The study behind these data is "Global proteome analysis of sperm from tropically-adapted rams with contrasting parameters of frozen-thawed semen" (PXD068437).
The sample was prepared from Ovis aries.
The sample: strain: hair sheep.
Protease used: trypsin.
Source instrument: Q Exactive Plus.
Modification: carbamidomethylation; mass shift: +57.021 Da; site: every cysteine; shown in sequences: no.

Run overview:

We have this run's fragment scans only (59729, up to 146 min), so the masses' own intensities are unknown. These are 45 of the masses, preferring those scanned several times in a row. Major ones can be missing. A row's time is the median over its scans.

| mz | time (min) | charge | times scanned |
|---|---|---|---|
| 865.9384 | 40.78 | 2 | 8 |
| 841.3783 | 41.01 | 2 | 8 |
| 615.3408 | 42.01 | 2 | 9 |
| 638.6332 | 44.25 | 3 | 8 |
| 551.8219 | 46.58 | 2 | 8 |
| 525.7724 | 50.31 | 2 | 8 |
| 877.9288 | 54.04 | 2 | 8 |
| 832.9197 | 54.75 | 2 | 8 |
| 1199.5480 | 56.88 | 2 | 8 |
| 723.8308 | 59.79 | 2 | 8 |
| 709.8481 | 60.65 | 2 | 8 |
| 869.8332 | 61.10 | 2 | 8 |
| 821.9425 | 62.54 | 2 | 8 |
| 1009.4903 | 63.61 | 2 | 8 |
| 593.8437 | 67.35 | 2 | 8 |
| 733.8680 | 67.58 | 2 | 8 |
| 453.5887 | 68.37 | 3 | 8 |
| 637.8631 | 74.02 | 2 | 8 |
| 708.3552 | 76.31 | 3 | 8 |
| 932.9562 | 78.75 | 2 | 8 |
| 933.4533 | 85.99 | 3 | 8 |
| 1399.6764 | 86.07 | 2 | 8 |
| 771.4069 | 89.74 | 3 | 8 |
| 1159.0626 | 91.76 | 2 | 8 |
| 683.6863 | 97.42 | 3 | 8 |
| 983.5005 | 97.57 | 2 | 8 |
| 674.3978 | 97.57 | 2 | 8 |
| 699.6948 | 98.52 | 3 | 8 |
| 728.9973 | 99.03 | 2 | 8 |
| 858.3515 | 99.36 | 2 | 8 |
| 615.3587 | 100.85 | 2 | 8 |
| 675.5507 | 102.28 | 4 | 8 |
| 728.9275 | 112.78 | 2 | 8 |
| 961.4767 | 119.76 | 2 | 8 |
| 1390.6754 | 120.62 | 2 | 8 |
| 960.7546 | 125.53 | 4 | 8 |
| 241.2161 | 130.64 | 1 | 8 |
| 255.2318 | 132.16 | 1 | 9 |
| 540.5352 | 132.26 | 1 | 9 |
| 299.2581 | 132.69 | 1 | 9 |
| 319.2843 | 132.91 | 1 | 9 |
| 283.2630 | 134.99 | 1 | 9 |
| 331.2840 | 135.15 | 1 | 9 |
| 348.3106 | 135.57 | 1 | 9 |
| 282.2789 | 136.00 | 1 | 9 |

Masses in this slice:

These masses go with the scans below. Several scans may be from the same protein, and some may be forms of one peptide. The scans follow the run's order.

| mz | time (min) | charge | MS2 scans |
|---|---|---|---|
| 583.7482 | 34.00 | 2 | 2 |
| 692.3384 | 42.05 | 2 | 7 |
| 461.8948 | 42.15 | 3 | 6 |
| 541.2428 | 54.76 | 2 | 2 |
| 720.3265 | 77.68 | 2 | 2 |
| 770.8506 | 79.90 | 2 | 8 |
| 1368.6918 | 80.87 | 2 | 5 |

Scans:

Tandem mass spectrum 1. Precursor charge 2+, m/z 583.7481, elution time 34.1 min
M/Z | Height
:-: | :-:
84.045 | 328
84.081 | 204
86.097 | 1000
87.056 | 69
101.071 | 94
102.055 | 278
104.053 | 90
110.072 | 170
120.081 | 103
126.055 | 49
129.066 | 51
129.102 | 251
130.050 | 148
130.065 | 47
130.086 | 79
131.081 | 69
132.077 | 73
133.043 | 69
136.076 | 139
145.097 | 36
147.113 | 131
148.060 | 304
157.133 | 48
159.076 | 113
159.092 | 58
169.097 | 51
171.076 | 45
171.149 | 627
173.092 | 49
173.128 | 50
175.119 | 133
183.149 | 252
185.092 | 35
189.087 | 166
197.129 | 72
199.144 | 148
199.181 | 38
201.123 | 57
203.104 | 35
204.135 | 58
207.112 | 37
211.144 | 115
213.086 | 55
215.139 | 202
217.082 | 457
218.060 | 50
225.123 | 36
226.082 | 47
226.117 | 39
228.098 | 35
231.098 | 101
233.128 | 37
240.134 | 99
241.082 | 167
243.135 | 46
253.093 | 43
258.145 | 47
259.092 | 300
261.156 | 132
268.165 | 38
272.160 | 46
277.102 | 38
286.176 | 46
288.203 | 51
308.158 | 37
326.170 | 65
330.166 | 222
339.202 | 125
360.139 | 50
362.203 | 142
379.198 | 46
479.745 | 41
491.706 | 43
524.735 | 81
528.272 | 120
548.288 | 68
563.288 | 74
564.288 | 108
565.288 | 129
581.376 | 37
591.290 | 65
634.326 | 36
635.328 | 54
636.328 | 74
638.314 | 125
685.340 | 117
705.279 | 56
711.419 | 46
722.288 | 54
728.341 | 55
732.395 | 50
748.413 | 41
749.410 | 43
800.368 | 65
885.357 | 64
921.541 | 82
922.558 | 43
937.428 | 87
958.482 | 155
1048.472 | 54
Explained peaks: 148.060: y(1) +E, 277.102: y(2) +E, 217.082: b(2) +SE, 330.166: b(3) +L, 130.050: y(1)-H2O, 259.092: y(2)-H2O, 189.087: a(2), 360.139: TEE internal, 84.045: immonium E-H2O, 86.097: immonium L/I, 102.055: immonium E, 133.043: immonium C(cam)
Hits: {"SELLGCTEEE": "fairly high, 90%"}
From: EGF like repeats and discoidin domains 3 (EDIL3, A0AC11CAJ0)

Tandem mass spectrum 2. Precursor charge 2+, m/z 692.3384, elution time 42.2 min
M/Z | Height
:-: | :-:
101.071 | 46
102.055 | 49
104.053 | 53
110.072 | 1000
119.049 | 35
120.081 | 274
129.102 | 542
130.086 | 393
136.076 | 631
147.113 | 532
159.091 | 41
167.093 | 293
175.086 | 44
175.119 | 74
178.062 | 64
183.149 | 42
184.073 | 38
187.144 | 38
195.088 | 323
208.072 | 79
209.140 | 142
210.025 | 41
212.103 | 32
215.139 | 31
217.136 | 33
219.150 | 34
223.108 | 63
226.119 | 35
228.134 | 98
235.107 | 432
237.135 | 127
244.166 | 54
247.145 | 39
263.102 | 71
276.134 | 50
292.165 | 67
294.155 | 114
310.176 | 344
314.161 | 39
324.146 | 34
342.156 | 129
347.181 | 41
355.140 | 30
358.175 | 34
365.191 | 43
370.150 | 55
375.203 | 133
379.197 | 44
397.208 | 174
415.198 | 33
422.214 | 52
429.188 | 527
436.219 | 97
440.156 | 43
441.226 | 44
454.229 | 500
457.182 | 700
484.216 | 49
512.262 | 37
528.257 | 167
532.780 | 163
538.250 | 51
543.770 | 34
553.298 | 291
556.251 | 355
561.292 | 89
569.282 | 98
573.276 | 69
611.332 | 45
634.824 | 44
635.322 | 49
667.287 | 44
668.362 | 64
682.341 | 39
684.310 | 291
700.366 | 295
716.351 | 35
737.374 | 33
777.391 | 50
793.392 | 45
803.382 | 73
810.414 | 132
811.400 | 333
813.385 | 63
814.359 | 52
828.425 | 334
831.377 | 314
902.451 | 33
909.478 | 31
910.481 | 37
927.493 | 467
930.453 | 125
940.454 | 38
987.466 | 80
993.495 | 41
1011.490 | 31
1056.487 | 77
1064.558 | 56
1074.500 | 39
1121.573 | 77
Explained peaks: 147.113: y(1) +K, 310.176: y(2) +Y, 397.208: y(3) +S, 454.229: y(4) +G, 553.298: y(5) +V, 700.366: y(6) +F, 828.425: y(7) +Q, 927.493: y(8) +V, 1064.558: y(9) +H, 532.780: y(9)(2+), 1121.573: y(10) +G, 561.292: y(10)(2+), 634.824: y(11)(2+) +F, 263.102: b(2) +DF, 457.182: b(4) +GH, 556.251: b(5) +V, 684.310: b(6) +Q, 831.377: b(7) +F, 930.453: b(8) +V, 987.466: b(9) +G, 1074.500: b(10) +S, 129.102: y(1)-H2O, 130.086: y(1)-NH3, 292.165: y(2)-H2O, 379.197: y(3)-H2O, 436.219: y(4)-H2O, 810.414: y(7)-H2O, 811.400: y(7)-NH3, 909.478: y(8)-H2O, 667.287: b(6)-NH3, 814.359: b(7)-NH3, 1056.487: b(10)-H2O, 235.107: a(2), 429.188: a(4), 528.257: a(5), 803.382: a(7), 902.451: a(8), 167.093: GH-CO internal, 195.088: GH internal, 209.140: HV-CO internal, 219.150: FV-CO internal, 228.134: VQ internal, 237.135: HV internal, 247.145: FV internal, 276.134: QF internal, 294.155: GHV internal, 342.156: FGH internal, 365.191: HVQ internal, 375.203: VQF internal, 422.214: GHVQ internal, 441.226: FGHV internal, 512.262: HVQF internal, 101.071: immonium Q, 110.072: immonium H, 120.081: immonium F, 136.076: immonium Y, 635.322: y(11)(2+) iso1
Hits: {"DFGHVQFVGSYK": "high, 99%"}
From: EGF like repeats and discoidin domains 3 (EDIL3, A0AC11CAJ0)

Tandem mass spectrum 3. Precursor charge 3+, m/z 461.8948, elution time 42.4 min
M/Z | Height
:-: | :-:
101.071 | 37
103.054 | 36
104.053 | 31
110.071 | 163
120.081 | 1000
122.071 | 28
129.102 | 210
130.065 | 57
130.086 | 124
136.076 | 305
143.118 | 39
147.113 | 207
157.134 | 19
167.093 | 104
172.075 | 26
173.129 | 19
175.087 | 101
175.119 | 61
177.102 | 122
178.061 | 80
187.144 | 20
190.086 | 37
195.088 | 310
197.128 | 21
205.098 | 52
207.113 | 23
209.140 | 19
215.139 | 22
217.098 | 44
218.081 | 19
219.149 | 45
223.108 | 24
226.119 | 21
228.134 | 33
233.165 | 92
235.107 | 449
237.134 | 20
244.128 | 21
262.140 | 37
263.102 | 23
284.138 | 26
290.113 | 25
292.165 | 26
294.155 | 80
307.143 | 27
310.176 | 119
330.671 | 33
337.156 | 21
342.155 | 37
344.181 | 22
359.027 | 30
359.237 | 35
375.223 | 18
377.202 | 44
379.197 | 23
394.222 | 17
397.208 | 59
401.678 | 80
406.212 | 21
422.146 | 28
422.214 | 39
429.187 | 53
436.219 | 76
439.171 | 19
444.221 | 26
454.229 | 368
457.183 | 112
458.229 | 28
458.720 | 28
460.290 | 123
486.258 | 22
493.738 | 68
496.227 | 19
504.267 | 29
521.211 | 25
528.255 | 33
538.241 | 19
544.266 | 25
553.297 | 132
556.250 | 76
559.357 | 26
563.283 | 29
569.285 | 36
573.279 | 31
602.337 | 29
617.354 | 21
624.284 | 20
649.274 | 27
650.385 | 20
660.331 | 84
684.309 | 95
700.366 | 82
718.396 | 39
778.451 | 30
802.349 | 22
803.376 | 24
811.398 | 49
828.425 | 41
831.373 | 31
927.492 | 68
Same neutral mass as scan 2, at another charge and at about the same time. The peaks in common include that scan's y(1), y(2), y(3), y(4), y(5), y(6), y(7) and y(8).
Explained peaks: 147.113: y(1) +K, 310.176: y(2) +Y, 397.208: y(3) +S, 454.229: y(4) +G, 553.297: y(5) +V, 700.366: y(6) +F, 828.425: y(7) +Q, 927.492: y(8) +V, 263.102: b(2) +DF, 457.183: b(4) +GH, 556.250: b(5) +V, 684.309: b(6) +Q, 831.373: b(7) +F, 129.102: y(1)-H2O, 130.086: y(1)-NH3, 292.165: y(2)-H2O, 379.197: y(3)-H2O, 436.219: y(4)-H2O, 811.398: y(7)-NH3, 439.171: b(4)-H2O, 538.241: b(5)-H2O, 235.107: a(2), 429.187: a(4), 528.255: a(5), 167.093: GH-CO internal, 177.102: FG-CO internal, 195.088: GH internal, 205.098: FG internal, 209.140: HV-CO internal, 226.119: VGS-H2O internal, 228.134: VQ internal, 237.134: HV internal, 244.128: VGS internal, 294.155: GHV internal, 342.155: FGH internal, 422.214: GHVQ internal, 101.071: immonium Q, 110.071: immonium H, 120.081: immonium F, 136.076: immonium Y
Hits: {"DFGHVQFVGSYK": "high, 99%"}
From: EGF like repeats and discoidin domains 3 (EDIL3, A0AC11CAJ0)

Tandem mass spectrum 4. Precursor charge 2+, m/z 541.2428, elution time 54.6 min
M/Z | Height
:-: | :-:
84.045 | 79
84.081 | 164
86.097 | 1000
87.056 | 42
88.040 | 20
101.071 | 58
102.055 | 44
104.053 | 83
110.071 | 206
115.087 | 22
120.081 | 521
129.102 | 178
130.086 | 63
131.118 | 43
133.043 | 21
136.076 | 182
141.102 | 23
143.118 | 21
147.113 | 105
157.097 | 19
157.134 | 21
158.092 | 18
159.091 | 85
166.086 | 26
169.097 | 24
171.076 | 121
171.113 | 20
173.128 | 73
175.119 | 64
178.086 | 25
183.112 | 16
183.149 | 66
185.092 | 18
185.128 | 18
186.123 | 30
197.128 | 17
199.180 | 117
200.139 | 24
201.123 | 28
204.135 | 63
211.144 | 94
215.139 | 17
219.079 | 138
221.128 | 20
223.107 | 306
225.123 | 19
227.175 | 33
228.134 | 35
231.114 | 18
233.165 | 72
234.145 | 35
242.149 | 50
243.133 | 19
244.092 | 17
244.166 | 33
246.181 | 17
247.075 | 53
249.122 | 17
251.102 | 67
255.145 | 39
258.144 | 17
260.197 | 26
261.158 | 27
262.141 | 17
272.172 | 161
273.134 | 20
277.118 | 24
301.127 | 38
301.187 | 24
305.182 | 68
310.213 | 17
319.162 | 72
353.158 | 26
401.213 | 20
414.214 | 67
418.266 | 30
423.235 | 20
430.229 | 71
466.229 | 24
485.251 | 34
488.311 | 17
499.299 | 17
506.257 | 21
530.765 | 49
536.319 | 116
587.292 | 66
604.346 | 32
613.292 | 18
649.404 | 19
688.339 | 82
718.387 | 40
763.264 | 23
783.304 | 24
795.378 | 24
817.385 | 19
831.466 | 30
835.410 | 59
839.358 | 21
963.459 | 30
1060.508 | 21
Explained peaks: 175.119: y(1) +R, 272.172: y(2) +P, 401.213: y(3) +E, 587.292: y(4) +W, 688.339: y(5) +T, 835.410: y(6) +F, 247.075: b(2) +DM, 158.092: y(1)-NH3, 255.145: y(2)-NH3, 88.040: a(1), 219.079: a(2), 84.045: immonium E-H2O, 102.055: immonium E, 104.053: immonium M, 120.081: immonium F, 159.091: immonium W
Hits: {"DMFTWEPR": "fairly high, 90%"}
From: EGF like repeats and discoidin domains 3 (EDIL3, A0AC11CAJ0)

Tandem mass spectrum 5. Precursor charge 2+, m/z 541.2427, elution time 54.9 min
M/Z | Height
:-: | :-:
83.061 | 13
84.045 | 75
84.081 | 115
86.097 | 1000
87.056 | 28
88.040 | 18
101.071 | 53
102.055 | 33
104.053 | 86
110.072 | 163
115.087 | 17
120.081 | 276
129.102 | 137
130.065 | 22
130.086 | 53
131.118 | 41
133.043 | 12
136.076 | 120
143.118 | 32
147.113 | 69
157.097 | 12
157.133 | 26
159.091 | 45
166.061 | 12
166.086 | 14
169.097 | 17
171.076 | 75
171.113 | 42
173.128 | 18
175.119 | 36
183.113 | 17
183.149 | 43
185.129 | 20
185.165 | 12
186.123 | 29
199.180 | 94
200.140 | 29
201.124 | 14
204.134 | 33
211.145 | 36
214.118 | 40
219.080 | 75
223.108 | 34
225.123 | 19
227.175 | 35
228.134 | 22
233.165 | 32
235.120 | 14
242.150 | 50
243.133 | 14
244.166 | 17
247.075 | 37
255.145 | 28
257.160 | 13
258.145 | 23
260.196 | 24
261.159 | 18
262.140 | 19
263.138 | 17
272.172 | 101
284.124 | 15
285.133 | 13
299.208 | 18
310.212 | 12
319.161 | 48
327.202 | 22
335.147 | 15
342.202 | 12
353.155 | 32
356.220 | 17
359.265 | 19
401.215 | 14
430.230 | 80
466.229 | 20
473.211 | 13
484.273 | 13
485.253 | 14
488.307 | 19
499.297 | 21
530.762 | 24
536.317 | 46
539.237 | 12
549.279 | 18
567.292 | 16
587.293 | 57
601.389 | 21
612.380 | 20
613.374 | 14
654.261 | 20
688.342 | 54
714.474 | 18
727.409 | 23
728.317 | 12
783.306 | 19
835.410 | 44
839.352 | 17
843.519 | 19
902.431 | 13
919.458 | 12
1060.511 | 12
The same precursor as scan 4 and at about the same time. Recurring here: scan 4's b(2), y(1), y(2), y(3), y(4), y(5) and y(6).
Explained peaks: 175.119: y(1) +R, 272.172: y(2) +P, 401.215: y(3) +E, 587.293: y(4) +W, 688.342: y(5) +T, 835.410: y(6) +F, 247.075: b(2) +DM, 255.145: y(2)-NH3, 88.040: a(1), 219.080: a(2), 84.045: immonium E-H2O, 102.055: immonium E, 104.053: immonium M, 120.081: immonium F, 159.091: immonium W
Hits: {"DMFTWEPR": "fairly high, 90%"}
From: EGF like repeats and discoidin domains 3 (EDIL3, A0AC11CAJ0)

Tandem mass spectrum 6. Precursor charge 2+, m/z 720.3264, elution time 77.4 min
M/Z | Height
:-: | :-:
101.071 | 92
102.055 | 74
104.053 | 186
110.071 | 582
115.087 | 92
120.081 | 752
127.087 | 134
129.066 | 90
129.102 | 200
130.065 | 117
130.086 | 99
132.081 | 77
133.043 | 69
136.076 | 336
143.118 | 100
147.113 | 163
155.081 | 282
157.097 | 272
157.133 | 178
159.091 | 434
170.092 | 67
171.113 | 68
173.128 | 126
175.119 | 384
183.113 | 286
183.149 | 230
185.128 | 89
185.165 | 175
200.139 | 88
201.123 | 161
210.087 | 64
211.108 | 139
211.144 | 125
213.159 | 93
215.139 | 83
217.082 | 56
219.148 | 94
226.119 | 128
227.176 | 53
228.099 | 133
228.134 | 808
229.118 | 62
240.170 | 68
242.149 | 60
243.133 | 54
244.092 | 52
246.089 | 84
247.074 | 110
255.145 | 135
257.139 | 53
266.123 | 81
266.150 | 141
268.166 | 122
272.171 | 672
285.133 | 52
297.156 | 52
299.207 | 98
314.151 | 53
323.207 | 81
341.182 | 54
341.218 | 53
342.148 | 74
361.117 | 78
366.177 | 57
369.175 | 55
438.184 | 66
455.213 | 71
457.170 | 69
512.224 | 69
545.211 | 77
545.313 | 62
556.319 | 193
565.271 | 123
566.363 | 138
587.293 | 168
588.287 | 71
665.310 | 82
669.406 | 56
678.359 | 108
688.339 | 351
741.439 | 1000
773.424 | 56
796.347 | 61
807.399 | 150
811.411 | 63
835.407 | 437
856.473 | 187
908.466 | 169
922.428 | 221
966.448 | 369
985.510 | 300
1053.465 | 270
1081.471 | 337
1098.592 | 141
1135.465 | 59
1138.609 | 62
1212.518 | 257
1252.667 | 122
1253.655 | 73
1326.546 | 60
Against scan 4, the neutral mass is about 358.17 Da heavier. The peaks in common include scan 4's y(1), y(2), y(4), y(5) and y(6).
Explained peaks: 175.119: y(1) +R, 272.171: y(2) +P, 587.293: y(4) +WE, 688.339: y(5) +T, 835.407: y(6) +F, 966.448: y(7) +M, 1081.471: y(8) +D, 1212.518: y(9) +M, 228.134: b(2) +LN, 255.145: y(2)-NH3, 211.108: b(2)-NH3, 342.148: b(3)-NH3, 457.170: b(4)-NH3, 200.139: a(2), 361.117: NMD internal, 102.055: immonium E, 104.053: immonium M, 120.081: immonium F, 159.091: immonium W
Hits: {"LNMDMFTWEPR": "high, 99%"}
From: EGF like repeats and discoidin domains 3 (EDIL3, A0AC11CAJ0)

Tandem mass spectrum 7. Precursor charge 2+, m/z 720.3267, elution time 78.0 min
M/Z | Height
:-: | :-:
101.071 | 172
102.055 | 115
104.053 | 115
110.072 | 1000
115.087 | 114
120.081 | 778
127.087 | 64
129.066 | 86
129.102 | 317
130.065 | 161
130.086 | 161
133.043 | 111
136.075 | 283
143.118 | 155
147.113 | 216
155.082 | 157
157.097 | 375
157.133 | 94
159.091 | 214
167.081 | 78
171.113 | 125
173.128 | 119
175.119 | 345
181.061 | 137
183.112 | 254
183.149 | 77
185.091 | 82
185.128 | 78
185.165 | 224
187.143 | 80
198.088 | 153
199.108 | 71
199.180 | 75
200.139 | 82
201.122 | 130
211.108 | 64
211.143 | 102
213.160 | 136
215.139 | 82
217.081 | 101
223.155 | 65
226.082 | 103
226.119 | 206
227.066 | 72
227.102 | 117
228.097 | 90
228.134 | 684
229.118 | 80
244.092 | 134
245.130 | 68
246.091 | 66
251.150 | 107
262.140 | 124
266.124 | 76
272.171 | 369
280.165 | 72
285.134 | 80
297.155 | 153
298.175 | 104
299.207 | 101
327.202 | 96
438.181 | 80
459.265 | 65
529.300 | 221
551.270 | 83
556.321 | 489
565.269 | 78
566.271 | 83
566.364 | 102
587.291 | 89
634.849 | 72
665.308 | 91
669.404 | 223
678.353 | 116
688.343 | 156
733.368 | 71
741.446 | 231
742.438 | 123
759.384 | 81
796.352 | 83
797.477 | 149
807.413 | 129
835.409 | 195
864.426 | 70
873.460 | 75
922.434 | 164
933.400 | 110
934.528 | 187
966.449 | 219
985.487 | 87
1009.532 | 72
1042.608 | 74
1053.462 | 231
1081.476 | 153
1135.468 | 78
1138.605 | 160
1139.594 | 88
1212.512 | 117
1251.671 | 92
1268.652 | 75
Same precursor as scan 6. Shared peaks include that scan's y(1), y(2), y(4), y(5), y(6), y(7), y(8) and y(9).
Explained peaks: 175.119: y(1) +R, 272.171: y(2) +P, 587.291: y(4) +WE, 688.343: y(5) +T, 835.409: y(6) +F, 966.449: y(7) +M, 1081.476: y(8) +D, 1212.512: y(9) +M, 228.134: b(2) +LN, 211.108: b(2)-NH3, 200.139: a(2), 102.055: immonium E, 104.053: immonium M, 120.081: immonium F, 159.091: immonium W
Hits: {"LNMDMFTWEPR": "high, 99%"}
From: EGF like repeats and discoidin domains 3 (EDIL3, A0AC11CAJ0)

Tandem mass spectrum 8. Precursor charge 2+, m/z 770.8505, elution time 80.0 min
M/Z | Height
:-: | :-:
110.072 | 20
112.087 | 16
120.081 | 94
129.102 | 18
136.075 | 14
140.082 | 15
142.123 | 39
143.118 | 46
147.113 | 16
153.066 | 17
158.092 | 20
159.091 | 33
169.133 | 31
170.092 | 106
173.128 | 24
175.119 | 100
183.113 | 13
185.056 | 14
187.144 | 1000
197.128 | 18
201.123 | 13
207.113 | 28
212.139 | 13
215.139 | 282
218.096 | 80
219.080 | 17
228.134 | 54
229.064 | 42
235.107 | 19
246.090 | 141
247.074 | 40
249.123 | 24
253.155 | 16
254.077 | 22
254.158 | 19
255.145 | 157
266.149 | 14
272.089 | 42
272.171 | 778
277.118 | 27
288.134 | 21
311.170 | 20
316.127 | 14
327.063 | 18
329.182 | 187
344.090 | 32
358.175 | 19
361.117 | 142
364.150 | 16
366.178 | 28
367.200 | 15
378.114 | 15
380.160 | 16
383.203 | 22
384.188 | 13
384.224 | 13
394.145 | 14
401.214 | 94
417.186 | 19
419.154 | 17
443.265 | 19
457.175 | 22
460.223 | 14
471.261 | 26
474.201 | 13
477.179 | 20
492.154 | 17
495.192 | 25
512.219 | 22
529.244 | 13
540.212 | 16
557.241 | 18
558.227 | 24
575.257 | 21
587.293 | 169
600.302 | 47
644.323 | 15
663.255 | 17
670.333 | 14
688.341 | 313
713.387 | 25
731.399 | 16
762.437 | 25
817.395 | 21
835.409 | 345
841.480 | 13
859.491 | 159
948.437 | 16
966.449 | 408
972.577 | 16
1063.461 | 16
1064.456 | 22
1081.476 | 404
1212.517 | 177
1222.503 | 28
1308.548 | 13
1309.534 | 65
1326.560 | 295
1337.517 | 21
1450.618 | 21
Compared with scan 7, the neutral mass is about 101.05 Da heavier. Shared peaks include that scan's y(1), y(2), y(4), y(5), y(6), y(7), y(8) and y(9). Shifted by that mass: scan 7's b(2) to 329.182 (b(3) here).
Explained peaks: 175.119: y(1) +R, 272.171: y(2) +P, 401.214: y(3) +E, 587.293: y(4) +W, 688.341: y(5) +T, 835.409: y(6) +F, 966.449: y(7) +M, 1081.476: y(8) +D, 1212.517: y(9) +M, 1326.560: y(10) +N, 215.139: b(2) +TL, 329.182: b(3) +N, 460.223: b(4) +M, 158.092: y(1)-NH3, 255.145: y(2)-NH3, 383.203: y(3)-H2O, 384.188: y(3)-NH3, 670.333: y(5)-H2O, 817.395: y(6)-H2O, 948.437: y(7)-H2O, 1063.461: y(8)-H2O, 1064.456: y(8)-NH3, 1308.548: y(10)-H2O, 1309.534: y(10)-NH3, 197.128: b(2)-H2O, 311.170: b(3)-H2O, 557.241: b(5)-H2O, 558.227: b(5)-NH3, 187.144: a(2), 218.096: NM-CO internal, 219.080: MD-CO internal, 228.134: LN internal, 246.090: NM internal, 247.074: MD internal, 249.123: FT internal, 288.134: TW internal, 316.127: WE internal, 361.117: NMD internal, 378.114: MDM internal, 380.160: MFT internal, 394.145: DMF internal, 474.201: LNMD internal, 492.154: NMDM internal, 495.192: DMFT internal, 112.087: immonium R-NH3, 120.081: immonium F, 159.091: immonium W
Hits: {"TLNMDMFTWEPR": "high, 99%"}
From: EGF like repeats and discoidin domains 3 (EDIL3, A0AC11CAJ0)

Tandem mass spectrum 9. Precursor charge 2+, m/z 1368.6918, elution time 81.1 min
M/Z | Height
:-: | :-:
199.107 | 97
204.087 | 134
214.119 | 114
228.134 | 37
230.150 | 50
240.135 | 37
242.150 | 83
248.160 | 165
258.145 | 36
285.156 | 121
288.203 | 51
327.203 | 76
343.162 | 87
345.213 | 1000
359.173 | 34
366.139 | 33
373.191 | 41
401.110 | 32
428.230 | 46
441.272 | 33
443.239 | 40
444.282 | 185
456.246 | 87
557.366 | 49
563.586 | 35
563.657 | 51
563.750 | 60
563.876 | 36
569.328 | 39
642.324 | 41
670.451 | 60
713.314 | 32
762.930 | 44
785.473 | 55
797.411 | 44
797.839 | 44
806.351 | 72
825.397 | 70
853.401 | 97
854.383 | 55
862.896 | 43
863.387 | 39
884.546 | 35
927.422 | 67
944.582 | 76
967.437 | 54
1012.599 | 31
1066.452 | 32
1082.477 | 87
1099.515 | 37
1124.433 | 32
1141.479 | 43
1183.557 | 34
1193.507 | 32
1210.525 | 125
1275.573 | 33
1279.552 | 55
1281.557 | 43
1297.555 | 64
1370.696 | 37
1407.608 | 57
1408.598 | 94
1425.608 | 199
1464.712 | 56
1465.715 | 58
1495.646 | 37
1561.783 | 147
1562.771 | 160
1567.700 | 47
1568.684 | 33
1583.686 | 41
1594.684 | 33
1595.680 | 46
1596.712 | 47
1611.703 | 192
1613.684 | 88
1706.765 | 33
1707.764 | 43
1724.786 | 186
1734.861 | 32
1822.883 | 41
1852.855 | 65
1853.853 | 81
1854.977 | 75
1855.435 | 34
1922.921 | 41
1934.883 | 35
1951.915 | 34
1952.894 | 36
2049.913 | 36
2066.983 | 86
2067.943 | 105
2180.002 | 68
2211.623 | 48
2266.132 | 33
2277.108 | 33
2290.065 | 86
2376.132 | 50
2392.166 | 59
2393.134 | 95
Explained peaks: 248.160: y(2) +TK, 345.213: y(3) +P, 444.282: y(4) +V, 557.366: y(5) +L, 670.451: y(6) +L, 785.473: y(7) +D, 884.546: y(8) +V, 1012.599: y(9) +Q, 2266.132: y(20), 214.119: b(2) +VN, 285.156: b(3) +A, 853.401: b(8), 967.437: b(9) +N, 1082.477: b(10) +D, 1210.525: b(11) +Q, 1297.555: b(12) +S, 1425.608: b(13) +Q, 713.314: b(13)(2+), 1611.703: b(14) +W, 806.351: b(14)(2+), 1724.786: b(15) +L, 862.896: b(15)(2+), 1852.855: b(16) +Q, 1951.915: b(17) +V, 2180.002: b(19) +DL, 2392.166: b(21) +LV, 230.150: y(2)-H2O, 327.203: y(3)-H2O, 1193.507: b(11)-NH3, 1279.552: b(12)-H2O, 1407.608: b(13)-H2O, 1408.598: b(13)-NH3, 1594.684: b(14)-NH3, 797.839: b(14)-NH3(2+), 1706.765: b(15)-H2O, 1707.764: b(15)-NH3, 854.383: b(15)-NH3(2+), 1934.883: b(17)-NH3, 2049.913: b(18)-NH3, 825.397: a(8), 199.107: PT internal, 228.134: QV internal, 242.150: LQ internal, 343.162: QVD internal, 359.173: AWT internal, 428.230: QWL internal, 441.272: VDLL internal, 456.246: LQVD internal, 1595.680: b(14)-NH3 iso1, 1853.853: b(16) iso1
Hits: {"VNAWTSGHNDQSQWLQVDLLVPTK": "high, 99%"}
From: EGF like repeats and discoidin domains 3 (EDIL3, A0AC11CAJ0)

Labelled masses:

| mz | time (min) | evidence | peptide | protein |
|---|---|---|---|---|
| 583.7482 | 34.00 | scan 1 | SELLGCTEEE | EDIL3 |
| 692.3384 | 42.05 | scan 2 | DFGHVQFVGSYK | EDIL3 |
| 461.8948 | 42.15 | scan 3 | DFGHVQFVGSYK | EDIL3 |
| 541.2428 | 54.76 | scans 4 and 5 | DMFTWEPR | EDIL3 |
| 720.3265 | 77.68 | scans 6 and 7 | LNMDMFTWEPR | EDIL3 |
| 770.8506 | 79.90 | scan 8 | TLNMDMFTWEPR | EDIL3 |
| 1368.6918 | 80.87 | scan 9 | VNAWTSGHNDQSQWLQVDLLVPTK | EDIL3 |

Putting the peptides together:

- Scans 1, 2, 3, 4, 5, 6, 7, 8 and 9: 6 peptides of EGF like repeats and discoidin domains 3 (EDIL3, A0AC11CAJ0). These scans cover residues 343-354, 364-387, 398-409 and 471-480 of its 480 residues.